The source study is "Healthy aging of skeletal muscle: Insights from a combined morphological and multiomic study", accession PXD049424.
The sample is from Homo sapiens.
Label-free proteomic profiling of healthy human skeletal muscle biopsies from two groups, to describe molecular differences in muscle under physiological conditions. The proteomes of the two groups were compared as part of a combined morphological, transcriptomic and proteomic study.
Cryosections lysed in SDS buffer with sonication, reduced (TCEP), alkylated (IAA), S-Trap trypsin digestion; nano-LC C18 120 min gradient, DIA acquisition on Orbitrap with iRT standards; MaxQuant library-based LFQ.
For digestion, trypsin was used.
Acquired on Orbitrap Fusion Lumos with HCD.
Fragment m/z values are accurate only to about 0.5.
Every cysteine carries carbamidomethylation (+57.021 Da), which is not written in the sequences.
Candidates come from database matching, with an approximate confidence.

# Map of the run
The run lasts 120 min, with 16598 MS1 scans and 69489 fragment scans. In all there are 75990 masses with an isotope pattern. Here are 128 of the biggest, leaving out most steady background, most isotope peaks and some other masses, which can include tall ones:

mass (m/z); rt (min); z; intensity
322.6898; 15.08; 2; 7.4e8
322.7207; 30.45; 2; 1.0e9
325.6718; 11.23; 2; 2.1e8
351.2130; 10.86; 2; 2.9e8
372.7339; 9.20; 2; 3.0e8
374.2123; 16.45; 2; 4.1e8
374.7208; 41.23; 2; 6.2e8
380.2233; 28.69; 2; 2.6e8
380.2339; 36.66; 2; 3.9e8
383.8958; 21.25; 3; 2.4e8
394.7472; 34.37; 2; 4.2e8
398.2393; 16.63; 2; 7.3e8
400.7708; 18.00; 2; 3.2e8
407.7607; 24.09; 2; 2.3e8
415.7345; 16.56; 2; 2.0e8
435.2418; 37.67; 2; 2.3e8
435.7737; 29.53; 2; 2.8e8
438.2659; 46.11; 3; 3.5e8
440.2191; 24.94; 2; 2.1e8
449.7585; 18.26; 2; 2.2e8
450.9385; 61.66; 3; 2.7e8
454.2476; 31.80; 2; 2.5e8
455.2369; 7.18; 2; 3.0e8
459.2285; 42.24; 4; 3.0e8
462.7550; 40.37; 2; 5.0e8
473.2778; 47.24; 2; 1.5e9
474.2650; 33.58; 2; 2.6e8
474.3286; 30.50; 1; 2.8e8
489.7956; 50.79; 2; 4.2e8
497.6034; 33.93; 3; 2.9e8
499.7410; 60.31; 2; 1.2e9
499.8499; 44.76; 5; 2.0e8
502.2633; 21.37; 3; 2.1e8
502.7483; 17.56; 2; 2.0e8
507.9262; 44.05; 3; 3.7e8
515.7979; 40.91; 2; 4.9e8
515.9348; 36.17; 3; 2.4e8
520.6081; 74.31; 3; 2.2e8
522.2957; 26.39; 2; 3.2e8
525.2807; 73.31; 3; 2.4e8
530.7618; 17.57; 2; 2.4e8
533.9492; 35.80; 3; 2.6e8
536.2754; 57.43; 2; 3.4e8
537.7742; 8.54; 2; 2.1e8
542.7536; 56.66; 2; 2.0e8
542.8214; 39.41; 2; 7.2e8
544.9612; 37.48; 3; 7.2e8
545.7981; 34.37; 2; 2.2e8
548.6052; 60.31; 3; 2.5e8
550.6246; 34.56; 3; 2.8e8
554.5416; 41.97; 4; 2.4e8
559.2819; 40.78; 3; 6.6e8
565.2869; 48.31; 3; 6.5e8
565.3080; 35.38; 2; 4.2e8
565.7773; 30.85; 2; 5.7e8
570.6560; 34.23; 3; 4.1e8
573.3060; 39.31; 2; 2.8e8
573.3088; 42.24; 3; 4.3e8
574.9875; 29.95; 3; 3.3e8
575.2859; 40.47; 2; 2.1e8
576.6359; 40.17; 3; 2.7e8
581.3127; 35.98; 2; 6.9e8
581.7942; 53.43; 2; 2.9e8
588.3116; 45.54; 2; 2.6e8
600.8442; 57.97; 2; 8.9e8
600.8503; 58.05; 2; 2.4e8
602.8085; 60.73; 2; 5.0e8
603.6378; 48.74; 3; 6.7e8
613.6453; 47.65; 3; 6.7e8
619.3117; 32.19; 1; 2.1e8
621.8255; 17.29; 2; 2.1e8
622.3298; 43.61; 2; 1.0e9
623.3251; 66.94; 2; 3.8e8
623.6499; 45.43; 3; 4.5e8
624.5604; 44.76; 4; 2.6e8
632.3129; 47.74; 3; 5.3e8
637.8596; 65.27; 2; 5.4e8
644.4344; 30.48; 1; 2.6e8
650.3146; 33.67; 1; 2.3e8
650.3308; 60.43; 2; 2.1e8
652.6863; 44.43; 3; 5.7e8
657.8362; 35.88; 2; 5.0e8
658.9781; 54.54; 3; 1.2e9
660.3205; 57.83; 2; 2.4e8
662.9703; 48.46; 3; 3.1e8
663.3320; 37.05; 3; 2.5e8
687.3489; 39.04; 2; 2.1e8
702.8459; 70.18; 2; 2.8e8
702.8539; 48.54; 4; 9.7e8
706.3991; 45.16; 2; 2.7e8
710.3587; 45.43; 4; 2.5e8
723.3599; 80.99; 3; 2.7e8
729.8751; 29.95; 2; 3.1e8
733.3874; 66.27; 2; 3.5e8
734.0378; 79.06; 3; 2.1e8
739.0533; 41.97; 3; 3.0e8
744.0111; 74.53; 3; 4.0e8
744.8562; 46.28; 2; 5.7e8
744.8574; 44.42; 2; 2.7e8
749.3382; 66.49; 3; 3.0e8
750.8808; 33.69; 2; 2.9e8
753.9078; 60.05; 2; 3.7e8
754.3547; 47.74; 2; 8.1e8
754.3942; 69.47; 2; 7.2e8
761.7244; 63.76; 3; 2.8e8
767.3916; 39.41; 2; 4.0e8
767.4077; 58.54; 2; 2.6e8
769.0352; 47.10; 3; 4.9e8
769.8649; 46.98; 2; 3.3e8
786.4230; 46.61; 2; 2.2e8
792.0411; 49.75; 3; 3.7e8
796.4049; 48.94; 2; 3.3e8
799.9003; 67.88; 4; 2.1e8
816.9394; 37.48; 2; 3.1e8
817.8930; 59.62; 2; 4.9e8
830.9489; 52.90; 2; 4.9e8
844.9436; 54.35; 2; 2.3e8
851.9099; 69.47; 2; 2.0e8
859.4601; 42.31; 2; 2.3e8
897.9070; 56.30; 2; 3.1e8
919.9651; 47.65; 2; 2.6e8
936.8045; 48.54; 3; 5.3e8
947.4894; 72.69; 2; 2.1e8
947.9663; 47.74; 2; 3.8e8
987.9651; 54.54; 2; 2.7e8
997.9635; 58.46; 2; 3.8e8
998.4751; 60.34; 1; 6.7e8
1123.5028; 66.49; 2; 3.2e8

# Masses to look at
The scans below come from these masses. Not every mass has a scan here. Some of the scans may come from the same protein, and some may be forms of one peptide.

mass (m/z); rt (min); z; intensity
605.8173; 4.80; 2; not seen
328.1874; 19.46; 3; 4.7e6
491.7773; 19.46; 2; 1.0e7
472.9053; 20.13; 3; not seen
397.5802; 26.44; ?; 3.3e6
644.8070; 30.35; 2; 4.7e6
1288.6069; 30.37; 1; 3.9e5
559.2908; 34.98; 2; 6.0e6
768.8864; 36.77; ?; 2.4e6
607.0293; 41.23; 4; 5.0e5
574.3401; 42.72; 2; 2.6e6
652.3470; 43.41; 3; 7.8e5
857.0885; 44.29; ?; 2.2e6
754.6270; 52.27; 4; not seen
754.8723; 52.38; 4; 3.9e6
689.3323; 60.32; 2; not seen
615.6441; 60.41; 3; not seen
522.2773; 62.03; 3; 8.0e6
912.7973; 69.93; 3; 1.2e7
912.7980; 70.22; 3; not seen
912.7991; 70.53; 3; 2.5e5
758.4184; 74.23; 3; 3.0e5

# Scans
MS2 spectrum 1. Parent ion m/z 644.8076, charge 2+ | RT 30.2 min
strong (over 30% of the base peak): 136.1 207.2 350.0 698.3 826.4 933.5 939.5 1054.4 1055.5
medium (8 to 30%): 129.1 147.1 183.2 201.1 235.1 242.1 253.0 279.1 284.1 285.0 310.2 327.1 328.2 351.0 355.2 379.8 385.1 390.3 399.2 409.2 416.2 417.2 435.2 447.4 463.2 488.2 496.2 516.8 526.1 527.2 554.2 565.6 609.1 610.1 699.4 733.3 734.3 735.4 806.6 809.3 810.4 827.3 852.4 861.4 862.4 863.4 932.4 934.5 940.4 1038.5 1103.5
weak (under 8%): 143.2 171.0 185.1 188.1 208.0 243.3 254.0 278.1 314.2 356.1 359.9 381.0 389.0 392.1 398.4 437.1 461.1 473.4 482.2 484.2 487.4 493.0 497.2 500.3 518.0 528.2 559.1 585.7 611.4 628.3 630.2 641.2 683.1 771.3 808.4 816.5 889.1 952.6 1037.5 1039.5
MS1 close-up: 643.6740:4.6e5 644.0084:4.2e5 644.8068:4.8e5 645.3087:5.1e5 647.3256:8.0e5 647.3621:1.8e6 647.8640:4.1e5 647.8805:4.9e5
Matches:
* AYDLQSDSVYK	0.99
From: Nebulin (NEB, P20929)
Labelled peaks: 129.1: y1-H2O, 136.1: imm(Y), 147.1: y1, 207.2: a2, 235.1: b2, 310.2: y2, 350.0: b3, 351.0: b3 iso1, 392.1: y3-NH3, 409.2: y3, 435.2: a4, 463.2: b4, 496.2: y4, 497.2: y4 iso1, 698.3: y6, 699.4: y6 iso1, 808.4: y7-H2O, 809.3: y7-NH3, 810.4: y7-NH3 iso1, 826.4: y7, 827.3: y7 iso1, 852.4: a8, 862.4: b8-H2O, 863.4: b8-H2O iso1, 939.5: y8, 940.4: y8 iso1, 1037.5: y9-NH3, 1054.4: y9, 1055.5: y9 iso1

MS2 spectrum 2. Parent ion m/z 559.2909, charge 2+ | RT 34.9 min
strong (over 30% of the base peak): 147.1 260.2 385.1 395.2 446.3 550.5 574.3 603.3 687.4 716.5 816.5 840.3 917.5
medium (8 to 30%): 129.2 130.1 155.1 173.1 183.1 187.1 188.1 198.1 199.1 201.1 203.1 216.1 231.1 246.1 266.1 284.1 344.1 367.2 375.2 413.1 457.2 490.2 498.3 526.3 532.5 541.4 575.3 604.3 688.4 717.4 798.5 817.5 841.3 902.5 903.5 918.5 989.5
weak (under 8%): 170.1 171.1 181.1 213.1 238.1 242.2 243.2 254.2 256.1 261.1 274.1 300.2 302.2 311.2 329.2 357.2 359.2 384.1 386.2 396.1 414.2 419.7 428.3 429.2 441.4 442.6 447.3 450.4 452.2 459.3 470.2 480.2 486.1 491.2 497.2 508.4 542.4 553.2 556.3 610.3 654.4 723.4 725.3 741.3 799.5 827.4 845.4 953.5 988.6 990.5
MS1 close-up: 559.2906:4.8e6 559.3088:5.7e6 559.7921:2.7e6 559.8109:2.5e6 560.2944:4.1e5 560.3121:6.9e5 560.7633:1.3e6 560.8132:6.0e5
Matches:
* QSGEILDDIK	0.99
From: Nebulin (NEB, P20929)
Labelled peaks: 129.2: y1-H2O, 130.1: y1-NH3, 147.1: y1, 198.1: b2-H2O, 199.1: b2-NH3, 216.1: b2, 242.2: y2-H2O, 256.1: b3-NH3, 260.2: y2, 302.2: y5 2+, 375.2: y3, 384.1: b4-H2O, 385.1: b4-NH3, 386.2: b4-NH3 iso1, 490.2: y4, 491.2: y4 iso1, 497.2: b5-H2O, 498.3: b5-NH3, 550.5: precursor-H2O 2+, 603.3: y5, 604.3: y5 iso1, 610.3: b6-H2O, 716.5: y6, 717.4: y6 iso1, 725.3: b7-H2O, 827.4: y7-H2O, 840.3: b8-H2O, 845.4: y7, 902.5: y8, 903.5: y8 iso1, 953.5: b9-H2O, 989.5: y9, 990.5: y9 iso1

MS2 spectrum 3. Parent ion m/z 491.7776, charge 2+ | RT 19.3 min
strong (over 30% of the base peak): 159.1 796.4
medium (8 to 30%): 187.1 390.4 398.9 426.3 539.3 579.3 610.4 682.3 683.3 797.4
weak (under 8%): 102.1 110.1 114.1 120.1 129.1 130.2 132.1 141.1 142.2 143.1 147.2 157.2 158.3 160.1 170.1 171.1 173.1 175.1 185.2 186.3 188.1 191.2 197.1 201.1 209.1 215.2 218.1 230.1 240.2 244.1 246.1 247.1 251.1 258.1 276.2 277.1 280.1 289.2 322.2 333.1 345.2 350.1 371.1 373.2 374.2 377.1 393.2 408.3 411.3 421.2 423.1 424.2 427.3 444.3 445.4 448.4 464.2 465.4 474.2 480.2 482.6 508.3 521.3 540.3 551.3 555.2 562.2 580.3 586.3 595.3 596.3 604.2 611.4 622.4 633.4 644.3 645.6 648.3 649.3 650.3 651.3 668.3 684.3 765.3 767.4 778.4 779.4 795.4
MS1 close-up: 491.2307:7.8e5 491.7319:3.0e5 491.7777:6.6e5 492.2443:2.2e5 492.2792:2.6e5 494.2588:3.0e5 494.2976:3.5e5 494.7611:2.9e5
Matches:
* SVWAIHAAK	0.99
From: Nebulin (NEB, P20929)
Labelled peaks: 110.1: imm(H), 129.1: y1-H2O, 147.2: y1, 187.1: b2, 201.1: y2-NH3, 218.1: y2, 289.2: y3, 373.2: b3, 398.9: y7 2+, 426.3: y4, 427.3: y4 iso1, 444.3: b4, 445.4: b4 iso1, 539.3: y5, 540.3: y5 iso1, 610.4: y6, 611.4: y6 iso1, 796.4: y7, 797.4: y7 iso1

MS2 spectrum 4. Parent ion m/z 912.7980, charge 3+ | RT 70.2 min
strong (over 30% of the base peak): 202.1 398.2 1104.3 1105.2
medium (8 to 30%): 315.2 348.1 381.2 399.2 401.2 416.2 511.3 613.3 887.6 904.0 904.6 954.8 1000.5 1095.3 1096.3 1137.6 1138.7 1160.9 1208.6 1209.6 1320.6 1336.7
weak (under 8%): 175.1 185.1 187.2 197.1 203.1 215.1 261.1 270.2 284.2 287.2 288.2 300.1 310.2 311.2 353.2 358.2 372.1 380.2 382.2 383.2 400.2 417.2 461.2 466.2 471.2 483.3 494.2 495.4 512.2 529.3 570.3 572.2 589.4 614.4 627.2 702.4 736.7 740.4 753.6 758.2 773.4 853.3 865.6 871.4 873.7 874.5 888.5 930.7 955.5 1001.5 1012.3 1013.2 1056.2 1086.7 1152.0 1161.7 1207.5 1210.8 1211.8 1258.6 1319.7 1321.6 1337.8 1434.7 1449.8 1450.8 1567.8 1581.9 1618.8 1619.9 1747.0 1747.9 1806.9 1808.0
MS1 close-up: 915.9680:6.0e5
Matches:
* SNITIPSDTPEMLQAHIN(deam)ALQISNK	0.85
* SNITIPSDTPEMLQ(deam)AHINALQISNK	0.10
From: Nebulin (NEB, P20929)
Labelled peaks for the first candidate: 185.1: b2-NH3, 202.1: b2, 261.1: y2, 287.2: a3, 315.2: b3, 348.1: y3, 398.2: b4-H2O, 416.2: b4, 417.2: b4 iso1, 461.2: y4, 511.3: b5-H2O, 529.3: b5, 589.4: y5, 702.4: y6, 773.4: y7, 904.6: y16 2+, 954.8: y17 2+, 1056.2: y19 2+, 1104.3: y20 2+, 1137.6: b11-H2O, 1160.9: y21 2+, 1209.6: y11, 1210.8: y11 iso1, 1211.8: y22 2+, 1319.7: y12-H2O, 1320.6: y12-NH3, 1321.6: y12-NH3 iso1, 1581.9: y14

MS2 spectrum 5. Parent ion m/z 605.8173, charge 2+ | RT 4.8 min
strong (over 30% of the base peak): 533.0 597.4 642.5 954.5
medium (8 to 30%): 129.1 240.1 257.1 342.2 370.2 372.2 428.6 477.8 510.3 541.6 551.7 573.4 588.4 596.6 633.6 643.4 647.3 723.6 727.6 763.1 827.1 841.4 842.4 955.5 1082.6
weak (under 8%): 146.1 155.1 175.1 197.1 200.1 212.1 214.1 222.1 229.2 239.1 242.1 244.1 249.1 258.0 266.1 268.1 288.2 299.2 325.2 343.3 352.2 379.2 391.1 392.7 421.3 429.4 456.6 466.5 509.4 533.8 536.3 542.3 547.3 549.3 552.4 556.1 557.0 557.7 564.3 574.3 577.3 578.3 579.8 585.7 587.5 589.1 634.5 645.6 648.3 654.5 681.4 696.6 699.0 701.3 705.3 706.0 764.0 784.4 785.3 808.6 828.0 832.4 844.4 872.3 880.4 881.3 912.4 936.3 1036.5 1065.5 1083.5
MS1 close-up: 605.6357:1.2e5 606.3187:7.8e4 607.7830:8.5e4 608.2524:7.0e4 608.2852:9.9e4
Matches:
* KQLGHHMGFR	0.99
From: Nebulin (NEB, P20929)
Labelled peaks: 175.1: y1, 229.2: a2, 239.1: b2-H2O, 240.1: b2-NH3, 257.1: b2, 342.2: a3, 352.2: b3-H2O, 370.2: b3, 379.2: y3, 477.8: y8 2+, 510.3: y4, 536.3: a5, 547.3: b5-NH3, 564.3: b5, 647.3: y5, 648.3: y5 iso1, 701.3: b6, 784.4: y6, 785.3: y6 iso1, 832.4: b7, 841.4: y7, 842.4: y7 iso1, 954.5: y8, 955.5: y8 iso1, 1036.5: b9, 1065.5: y9-NH3, 1082.6: y9, 1083.5: y9 iso1

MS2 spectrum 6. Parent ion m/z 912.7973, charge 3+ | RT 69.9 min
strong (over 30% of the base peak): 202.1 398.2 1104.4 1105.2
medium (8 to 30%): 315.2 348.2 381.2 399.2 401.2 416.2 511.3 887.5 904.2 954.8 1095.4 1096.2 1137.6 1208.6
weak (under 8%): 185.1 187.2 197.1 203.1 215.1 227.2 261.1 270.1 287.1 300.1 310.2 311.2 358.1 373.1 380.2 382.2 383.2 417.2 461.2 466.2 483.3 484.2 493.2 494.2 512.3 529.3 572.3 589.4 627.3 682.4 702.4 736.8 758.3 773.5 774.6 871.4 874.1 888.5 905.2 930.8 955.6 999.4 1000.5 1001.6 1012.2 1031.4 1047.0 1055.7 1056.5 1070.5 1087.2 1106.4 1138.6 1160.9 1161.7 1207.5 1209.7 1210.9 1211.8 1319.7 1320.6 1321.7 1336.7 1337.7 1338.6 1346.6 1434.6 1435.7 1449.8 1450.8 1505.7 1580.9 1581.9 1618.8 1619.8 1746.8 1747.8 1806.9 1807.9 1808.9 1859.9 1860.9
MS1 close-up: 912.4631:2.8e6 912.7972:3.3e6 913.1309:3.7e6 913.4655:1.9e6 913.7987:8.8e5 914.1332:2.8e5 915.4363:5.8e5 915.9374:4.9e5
The same precursor as scan 4 and at about the same time. Recurring here: that scan's y4, y5, y6, y7, y16 2+, y17 2+, y20 2+ and y22 2+.
Matches:
* SNITIPSDTPEMLQAHIN(deam)ALQISNK	0.50
* SNITIPSDTPEMLQ(deam)AHINALQISNK	0.30
* anything else	0.20
From: Nebulin (NEB, P20929)
Labelled peaks for the first candidate: 185.1: b2-NH3, 202.1: b2, 261.1: y2, 287.1: a3, 315.2: b3, 348.2: y3, 398.2: b4-H2O, 416.2: b4, 417.2: b4 iso1, 461.2: y4, 511.3: b5-H2O, 529.3: b5, 572.3: y5-NH3, 589.4: y5, 702.4: y6, 773.5: y7, 904.2: y16 2+, 954.8: y17 2+, 1104.4: y20 2+, 1137.6: b11-H2O, 1211.8: y22 2+, 1319.7: y12-H2O

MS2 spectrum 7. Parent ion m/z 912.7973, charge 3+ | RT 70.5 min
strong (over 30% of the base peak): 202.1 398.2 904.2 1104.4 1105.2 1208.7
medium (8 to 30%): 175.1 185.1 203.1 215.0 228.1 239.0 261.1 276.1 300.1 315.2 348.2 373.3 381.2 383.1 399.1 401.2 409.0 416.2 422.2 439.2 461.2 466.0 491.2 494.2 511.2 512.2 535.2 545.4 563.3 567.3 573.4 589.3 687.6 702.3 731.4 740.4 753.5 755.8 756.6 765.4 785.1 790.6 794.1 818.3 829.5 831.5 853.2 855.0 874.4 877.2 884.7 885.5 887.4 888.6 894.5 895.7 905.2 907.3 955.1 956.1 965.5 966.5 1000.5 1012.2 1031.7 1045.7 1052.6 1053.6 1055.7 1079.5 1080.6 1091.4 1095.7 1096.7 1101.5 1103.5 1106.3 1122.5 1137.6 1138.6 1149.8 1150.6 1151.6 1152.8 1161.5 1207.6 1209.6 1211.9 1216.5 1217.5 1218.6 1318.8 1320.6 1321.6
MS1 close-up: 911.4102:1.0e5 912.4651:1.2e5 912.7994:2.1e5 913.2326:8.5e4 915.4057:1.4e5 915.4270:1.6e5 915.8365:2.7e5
The same precursor as scan 4 and at about the same time. A modification may sit on another residue here, which would move the fragments between the two sites. The peaks in common include scan 4's y3, y4, y5, y6, y16 2+, y17 2+, y20 2+ and y22 2+.
Matches:
* SNITIPSDTPEMLQ(deam)AHINALQISNK	0.50
* SNITIPSDTPEMLQAHIN(deam)ALQISNK	0.10
* anything else	0.40
From: Nebulin (NEB, P20929), if the peptide is right
Labelled peaks for the first candidate: 185.1: b2-NH3, 202.1: b2, 261.1: y2, 315.2: b3, 348.2: y3, 398.2: b4-H2O, 416.2: b4, 461.2: y4, 511.2: b5-H2O, 589.3: y5, 702.3: y6, 887.4: y8, 904.2: y16 2+, 955.1: y17 2+, 1000.5: y9, 1104.4: y20 2+, 1137.6: y10, 1208.7: y11, 1209.6: y11 iso1, 1211.9: y22 2+

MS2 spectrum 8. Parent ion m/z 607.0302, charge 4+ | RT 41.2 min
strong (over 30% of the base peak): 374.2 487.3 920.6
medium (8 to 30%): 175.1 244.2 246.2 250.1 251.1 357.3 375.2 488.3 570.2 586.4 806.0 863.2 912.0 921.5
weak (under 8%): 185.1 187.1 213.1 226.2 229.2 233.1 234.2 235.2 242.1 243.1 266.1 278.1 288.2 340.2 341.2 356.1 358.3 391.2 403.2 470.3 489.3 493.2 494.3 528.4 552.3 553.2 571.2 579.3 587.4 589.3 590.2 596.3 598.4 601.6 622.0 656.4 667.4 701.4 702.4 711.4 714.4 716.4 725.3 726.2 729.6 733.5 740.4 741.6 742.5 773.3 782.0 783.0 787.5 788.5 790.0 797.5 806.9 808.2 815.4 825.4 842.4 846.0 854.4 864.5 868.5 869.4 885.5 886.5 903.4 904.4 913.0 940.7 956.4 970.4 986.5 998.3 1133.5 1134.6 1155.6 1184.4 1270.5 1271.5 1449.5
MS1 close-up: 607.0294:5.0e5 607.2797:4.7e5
Matches:
* NYLHQWMCHPDQNDVIQAR	0.99
From: Nebulin (NEB, P20929)
Labelled peaks: 175.1: y1, 229.2: y2-NH3, 244.2: y4 2+, 246.2: y2, 250.1: a2, 278.1: b2, 357.3: y3-NH3, 374.2: y3, 375.2: y3 iso1, 391.2: b3, 470.3: y4-NH3, 487.3: y4, 488.3: y4 iso1, 528.4: b4, 586.4: y5, 587.4: y5 iso1, 656.4: b5, 701.4: y6, 702.4: y6 iso1, 806.0: b12 2+, 815.4: y7, 825.4: b6-NH3, 842.4: b6, 863.2: b13 2+, 885.5: y14 2+, 920.6: b14 2+, 1133.5: b8, 1134.6: b8 iso1, 1155.6: y10, 1270.5: b9, 1271.5: b9 iso1

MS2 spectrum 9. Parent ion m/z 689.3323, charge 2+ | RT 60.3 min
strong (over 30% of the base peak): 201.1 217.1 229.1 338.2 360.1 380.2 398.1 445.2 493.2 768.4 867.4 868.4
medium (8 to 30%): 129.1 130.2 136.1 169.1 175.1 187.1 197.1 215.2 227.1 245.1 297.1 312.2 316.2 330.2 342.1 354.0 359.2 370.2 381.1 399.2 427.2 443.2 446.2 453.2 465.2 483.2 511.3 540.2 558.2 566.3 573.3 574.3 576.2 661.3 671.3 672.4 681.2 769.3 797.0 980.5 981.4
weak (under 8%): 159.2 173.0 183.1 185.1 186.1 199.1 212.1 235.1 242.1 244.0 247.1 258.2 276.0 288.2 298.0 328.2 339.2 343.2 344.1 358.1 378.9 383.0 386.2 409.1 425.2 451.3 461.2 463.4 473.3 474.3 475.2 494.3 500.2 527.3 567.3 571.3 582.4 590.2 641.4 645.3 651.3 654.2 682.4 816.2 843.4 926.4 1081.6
Matches:
* (pyro)-QGQTLVSDIDYR	0.90
From: Nebulin (NEB, P20929)
Labelled peaks: 136.1: imm(Y), 169.1: b2, 175.1: y1, 297.1: b3, 338.2: y2, 370.2: a4, 380.2: b4-H2O, 398.1: b4, 399.2: b4 iso1, 453.2: y3, 483.2: a5, 493.2: b5-H2O, 511.3: b5, 566.3: y4, 567.3: y4 iso1, 681.2: y5, 682.4: y5 iso1, 768.4: y6, 769.3: y6 iso1, 867.4: y7, 868.4: y7 iso1, 980.5: y8, 981.4: y8 iso1, 1081.6: y9

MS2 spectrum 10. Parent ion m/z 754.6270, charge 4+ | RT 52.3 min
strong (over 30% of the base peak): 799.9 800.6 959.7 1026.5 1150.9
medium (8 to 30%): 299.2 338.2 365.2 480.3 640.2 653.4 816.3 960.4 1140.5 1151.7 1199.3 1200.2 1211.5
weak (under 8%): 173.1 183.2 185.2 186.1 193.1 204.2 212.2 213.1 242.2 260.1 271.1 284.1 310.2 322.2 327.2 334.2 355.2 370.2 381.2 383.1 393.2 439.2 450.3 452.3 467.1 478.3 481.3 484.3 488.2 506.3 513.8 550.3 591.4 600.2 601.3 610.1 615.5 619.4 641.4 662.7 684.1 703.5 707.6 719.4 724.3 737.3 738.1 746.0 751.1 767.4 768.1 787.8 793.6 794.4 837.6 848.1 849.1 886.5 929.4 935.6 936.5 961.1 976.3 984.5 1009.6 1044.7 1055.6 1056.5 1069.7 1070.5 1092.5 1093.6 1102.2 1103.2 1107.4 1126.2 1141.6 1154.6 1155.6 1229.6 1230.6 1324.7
Matches:
* ATGYILPPDAVPFVHAHHCNDVQSELK	0.99
From: Nebulin (NEB, P20929)
Labelled peaks: 173.1: b2, 260.1: y2, 365.2: a4, 393.2: b4, 506.3: b5, 619.4: b6, 640.2: y16 3+, 703.5: y6, 799.9: y21 3+, 816.3: b16-H2O 2+, 959.7: y16 2+, 1092.5: y9, 1150.9: y20 2+, 1199.3: y21 2+, 1211.5: y10-H2O, 1229.6: y10, 1230.6: y10 iso1

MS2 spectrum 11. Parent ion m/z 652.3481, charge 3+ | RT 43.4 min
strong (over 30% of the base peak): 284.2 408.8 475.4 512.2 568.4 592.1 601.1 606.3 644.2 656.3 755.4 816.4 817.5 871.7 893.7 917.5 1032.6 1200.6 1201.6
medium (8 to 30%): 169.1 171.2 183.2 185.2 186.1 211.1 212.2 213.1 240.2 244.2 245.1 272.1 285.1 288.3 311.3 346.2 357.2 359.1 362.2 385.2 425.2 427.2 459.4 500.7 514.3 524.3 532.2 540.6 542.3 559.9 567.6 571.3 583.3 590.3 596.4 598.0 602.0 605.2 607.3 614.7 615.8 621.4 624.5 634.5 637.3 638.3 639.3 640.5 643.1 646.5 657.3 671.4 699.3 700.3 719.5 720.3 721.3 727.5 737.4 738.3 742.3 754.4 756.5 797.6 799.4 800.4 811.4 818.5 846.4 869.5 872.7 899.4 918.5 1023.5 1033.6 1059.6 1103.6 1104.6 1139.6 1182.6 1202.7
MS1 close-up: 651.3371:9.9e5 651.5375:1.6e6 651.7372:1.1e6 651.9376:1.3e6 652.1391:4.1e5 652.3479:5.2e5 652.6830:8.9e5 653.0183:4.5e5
Matches:
* EKANVNVPADTPLMLQSK	0.99
From: Nebulin (NEB, P20929)
Labelled peaks: 240.2: b2-H2O, 362.2: y3, 408.8: y7 2+, 425.2: b4-H2O, 459.4: y8 2+, 475.4: y4, 514.3: a5, 524.3: b5-H2O, 542.3: b5, 601.1: y11 2+, 606.3: y5, 639.3: b6-NH3, 646.5: precursor-H2O 3+, 656.3: b6, 719.5: y6, 727.5: a7, 737.4: b7-H2O, 755.4: b7, 756.5: b7 iso1, 797.6: b15 2+, 799.4: y7-NH3, 816.4: y7, 817.5: y7 iso1, 917.5: y8, 918.5: y8 iso1, 1032.6: y9, 1033.6: y9 iso1, 1103.6: y10, 1104.6: y10 iso1, 1139.6: b11, 1200.6: y11

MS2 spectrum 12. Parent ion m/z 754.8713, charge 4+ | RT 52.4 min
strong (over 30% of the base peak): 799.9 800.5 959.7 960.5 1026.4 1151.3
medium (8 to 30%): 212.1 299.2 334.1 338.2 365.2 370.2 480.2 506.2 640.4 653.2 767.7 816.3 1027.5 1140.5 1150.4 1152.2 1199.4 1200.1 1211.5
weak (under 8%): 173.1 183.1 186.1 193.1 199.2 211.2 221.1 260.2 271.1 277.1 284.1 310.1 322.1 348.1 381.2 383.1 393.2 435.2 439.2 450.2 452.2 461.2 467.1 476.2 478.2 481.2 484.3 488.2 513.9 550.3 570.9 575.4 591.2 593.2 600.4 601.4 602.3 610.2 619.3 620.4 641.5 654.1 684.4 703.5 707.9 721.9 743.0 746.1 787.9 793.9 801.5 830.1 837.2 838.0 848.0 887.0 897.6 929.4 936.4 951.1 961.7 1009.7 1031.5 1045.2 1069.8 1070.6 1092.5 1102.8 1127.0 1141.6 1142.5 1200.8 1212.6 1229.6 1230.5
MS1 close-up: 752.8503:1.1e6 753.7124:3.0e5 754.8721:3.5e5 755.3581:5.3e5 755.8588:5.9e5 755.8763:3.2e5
Matches:
* ATGYILPPDAVPFVHAHHCN(deam)DVQSELK	0.30
* anything else	0.70
From: Nebulin (NEB, P20929), if the peptide is right
Labelled peaks: 173.1: b2, 212.1: b3-H2O, 260.2: y2, 365.2: a4, 393.2: b4, 476.2: y4, 506.2: b5, 601.4: b6-H2O, 619.3: b6, 640.4: y16 3+, 703.5: y6, 767.7: y20 3+, 800.5: y21 3+ or y7-H2O, 816.3: b16-H2O 2+, 959.7: y16 2+, 1009.7: y17 2+, 1045.2: y18 2+, 1151.3: y20 2+, 1199.4: y21 2+

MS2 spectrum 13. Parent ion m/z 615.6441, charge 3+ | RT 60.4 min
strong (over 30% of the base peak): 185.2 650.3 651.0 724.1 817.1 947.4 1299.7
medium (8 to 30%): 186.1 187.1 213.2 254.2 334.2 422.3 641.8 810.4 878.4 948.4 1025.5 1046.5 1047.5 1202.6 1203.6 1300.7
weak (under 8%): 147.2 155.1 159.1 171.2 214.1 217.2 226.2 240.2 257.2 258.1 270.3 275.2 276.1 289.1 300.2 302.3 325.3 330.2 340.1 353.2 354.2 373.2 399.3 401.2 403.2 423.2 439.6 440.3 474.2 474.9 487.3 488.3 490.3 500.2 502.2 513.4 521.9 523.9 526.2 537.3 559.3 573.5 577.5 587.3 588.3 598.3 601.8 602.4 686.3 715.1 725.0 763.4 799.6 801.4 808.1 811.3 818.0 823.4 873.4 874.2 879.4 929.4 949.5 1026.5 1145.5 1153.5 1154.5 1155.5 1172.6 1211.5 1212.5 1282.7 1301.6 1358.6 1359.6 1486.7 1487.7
Matches:
* VIGEFPGVVHCLDFQK	0.90
From: Nebulin (NEB, P20929)
Labelled peaks: 147.2: y1, 185.2: a2, 213.2: b2, 257.2: y2-H2O, 258.1: y2-NH3, 270.3: b3, 275.2: y2, 399.3: b4, 422.3: y3, 423.2: y3 iso1, 523.9: y8 2+, 537.3: y4, 573.5: y9 2+, 598.3: b11 2+, 601.8: y10 2+, 641.8: y11-NH3 2+ or y11-H2O 2+, 650.3: y5, 724.1: y12 2+, 799.6: b8, 810.4: y6, 811.3: y6 iso1, 817.1: y14 2+, 873.4: y15 2+, 929.4: y7-H2O, 947.4: y7, 948.4: y7 iso1, 1046.5: y8, 1047.5: y8 iso1, 1145.5: y9, 1202.6: y10, 1203.6: y10 iso1, 1299.7: y11, 1300.7: y11 iso1

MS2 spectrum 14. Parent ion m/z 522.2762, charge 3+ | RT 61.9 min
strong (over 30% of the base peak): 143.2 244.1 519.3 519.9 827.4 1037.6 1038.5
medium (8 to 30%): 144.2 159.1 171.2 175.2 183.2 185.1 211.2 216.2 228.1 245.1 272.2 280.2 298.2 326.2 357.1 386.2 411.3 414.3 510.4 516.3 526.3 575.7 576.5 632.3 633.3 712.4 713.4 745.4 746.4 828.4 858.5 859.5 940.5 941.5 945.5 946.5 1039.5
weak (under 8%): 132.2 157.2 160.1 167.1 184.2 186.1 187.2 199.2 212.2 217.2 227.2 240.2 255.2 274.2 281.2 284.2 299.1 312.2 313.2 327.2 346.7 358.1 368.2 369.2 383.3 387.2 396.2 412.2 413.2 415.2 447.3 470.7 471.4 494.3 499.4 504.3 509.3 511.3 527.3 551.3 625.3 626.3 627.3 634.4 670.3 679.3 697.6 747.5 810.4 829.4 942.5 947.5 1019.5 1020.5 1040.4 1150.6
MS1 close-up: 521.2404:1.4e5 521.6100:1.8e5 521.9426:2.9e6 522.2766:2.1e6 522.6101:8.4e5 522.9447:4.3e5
Matches:
* GIGWIPLDSVDHVR selected as M+1	0.70
* anything else	0.30
From: Nebulin (NEB, P20929), if the peptide is right
Labelled peaks: 143.2: a2, 157.2: y1-H2O, 159.1: imm(W), 171.2: b2, 175.2: y1, 228.1: b3, 274.2: y2, 386.2: a4, 396.2: b4-H2O, 411.3: y3, 412.2: y3 iso1, 414.3: b4 or y7 2+, 516.3: precursor-H2O 3+, 519.3: y9 2+, 519.9: b10 2+, 526.3: y4, 625.3: y5, 626.3: y5 iso1, 712.4: y6, 713.4: y6 iso1, 810.4: y7-NH3, 827.4: y7, 828.4: y7 iso1, 940.5: y8, 941.5: y8 iso1, 1019.5: y9-H2O, 1037.6: y9, 1038.5: y9 iso1, 1150.6: y10

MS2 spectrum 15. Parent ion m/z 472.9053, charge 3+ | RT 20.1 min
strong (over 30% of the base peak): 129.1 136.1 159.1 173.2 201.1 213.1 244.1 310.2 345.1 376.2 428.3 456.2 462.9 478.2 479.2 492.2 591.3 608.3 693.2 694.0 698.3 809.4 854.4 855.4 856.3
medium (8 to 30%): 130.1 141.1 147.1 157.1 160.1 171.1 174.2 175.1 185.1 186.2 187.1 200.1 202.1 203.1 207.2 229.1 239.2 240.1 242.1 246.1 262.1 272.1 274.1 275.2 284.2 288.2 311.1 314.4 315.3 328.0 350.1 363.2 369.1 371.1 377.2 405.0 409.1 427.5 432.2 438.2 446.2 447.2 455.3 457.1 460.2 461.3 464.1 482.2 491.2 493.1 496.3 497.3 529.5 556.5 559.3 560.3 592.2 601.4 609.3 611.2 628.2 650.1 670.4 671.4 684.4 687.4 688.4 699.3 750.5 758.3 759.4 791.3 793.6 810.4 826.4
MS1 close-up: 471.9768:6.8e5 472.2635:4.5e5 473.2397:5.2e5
Compared with scan 1, the neutral mass is about 128.09 Da heavier. Shared peaks include that scan's y1, y2, y3, y4, y6 and y7. Shifted by that mass: that scan's b2 to 363.2 (b3 here), b3 to 478.2 (b4 here), b4 to 591.3 (b5 here).
Matches:
* KAYDLQSDSVYK	0.99
From: Nebulin (NEB, P20929)
Labelled peaks: 129.1: y1-H2O, 136.1: imm(Y), 147.1: y1, 200.1: b2, 310.2: y2, 363.2: b3, 409.1: y3, 460.2: b4-H2O, 478.2: b4, 479.2: b4 iso1, 496.3: y4, 497.3: y4 iso1, 591.3: b5, 592.2: b5 iso1, 611.2: y5, 698.3: y6, 699.3: y6 iso1, 826.4: y7

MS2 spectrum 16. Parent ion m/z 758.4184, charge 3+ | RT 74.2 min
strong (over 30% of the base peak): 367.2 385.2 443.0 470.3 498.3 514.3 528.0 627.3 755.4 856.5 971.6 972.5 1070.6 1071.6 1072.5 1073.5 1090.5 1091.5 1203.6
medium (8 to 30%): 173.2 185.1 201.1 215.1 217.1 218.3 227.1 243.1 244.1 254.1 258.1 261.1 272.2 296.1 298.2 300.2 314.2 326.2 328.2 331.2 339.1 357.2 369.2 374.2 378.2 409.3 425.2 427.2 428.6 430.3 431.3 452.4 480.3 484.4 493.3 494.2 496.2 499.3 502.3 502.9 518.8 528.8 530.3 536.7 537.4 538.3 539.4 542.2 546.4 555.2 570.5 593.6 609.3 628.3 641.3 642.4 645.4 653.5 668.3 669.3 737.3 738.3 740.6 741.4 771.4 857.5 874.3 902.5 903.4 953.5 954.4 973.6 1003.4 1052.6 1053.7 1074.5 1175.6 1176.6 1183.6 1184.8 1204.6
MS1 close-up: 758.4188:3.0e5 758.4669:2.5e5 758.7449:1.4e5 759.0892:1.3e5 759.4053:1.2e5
Matches:
* TRPEALSFTSIVDTPEVVLAK	0.99
From: Nebulin (NEB, P20929)
Labelled peaks: 201.1: y2-NH3, 258.1: b2, 314.2: y3-NH3, 331.2: y3, 378.2: b7 2+ or y7 2+, 430.3: y4, 502.3: b9 2+, 555.2: b5, 668.3: b6, 737.3: b7-H2O, 755.4: y7 or b7, 856.5: y8, 857.5: y8 iso1, 902.5: b8, 903.4: b8 iso1, 953.5: y9-H2O, 971.6: y9, 972.5: y9 iso1, 1003.4: b9, 1070.6: y10, 1071.6: y10 iso1, 1072.5: b10-H2O, 1073.5: b10-H2O iso1, 1090.5: b10, 1091.5: b10 iso1, 1183.6: y11, 1184.8: y11 iso1, 1203.6: b11, 1204.6: b11 iso1

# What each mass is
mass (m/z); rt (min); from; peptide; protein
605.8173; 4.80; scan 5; KQLGHHMGFR; NEB
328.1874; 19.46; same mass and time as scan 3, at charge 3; SVWAIHAAK; NEB
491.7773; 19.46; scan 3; SVWAIHAAK; NEB
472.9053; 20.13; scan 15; KAYDLQSDSVYK; NEB
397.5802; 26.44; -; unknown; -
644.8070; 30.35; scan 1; AYDLQSDSVYK; NEB
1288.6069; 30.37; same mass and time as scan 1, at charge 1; AYDLQSDSVYK; NEB
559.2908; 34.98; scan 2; QSGEILDDIK; NEB
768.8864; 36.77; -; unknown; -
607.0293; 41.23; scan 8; NYLHQWMCHPDQNDVIQAR; NEB
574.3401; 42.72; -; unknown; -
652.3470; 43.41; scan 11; EKANVNVPADTPLMLQSK; NEB
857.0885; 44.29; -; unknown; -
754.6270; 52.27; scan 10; ATGYILPPDAVPFVHAHHCNDVQSELK; NEB
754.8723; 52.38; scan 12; ATGYILPPDAVPFVHAHHCN(deam)DVQSELK (only a guess); NEB, if the peptide is right
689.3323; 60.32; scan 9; (pyro)-QGQTLVSDIDYR; NEB
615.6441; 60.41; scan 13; VIGEFPGVVHCLDFQK; NEB
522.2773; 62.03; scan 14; GIGWIPLDSVDHVR selected as M+1 (uncertain); NEB, if the peptide is right
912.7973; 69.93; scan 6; SNITIPSDTPEMLQAHIN(deam)ALQISNK (site uncertain); NEB
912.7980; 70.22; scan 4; SNITIPSDTPEMLQAHIN(deam)ALQISNK (site uncertain); NEB
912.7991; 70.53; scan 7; SNITIPSDTPEMLQ(deam)AHINALQISNK (uncertain); NEB, if the peptide is right
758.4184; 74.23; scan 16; TRPEALSFTSIVDTPEVVLAK; NEB

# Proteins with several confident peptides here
- Scans 1, 2, 3, 4, 5, 6, 8, 9, 10, 11, 13, 15 and 16: 12 peptides of Nebulin (NEB, P20929). These scans cover residues 4103-4114, 4150-4170, 4190-4214, 4258-4267, 4275-4283, 4431-4448, 5871-5880, 5924-5950, 6014-6044 and 6212-6227 of its 8525 residues. Scans 7, 12 and 14 may belong here too.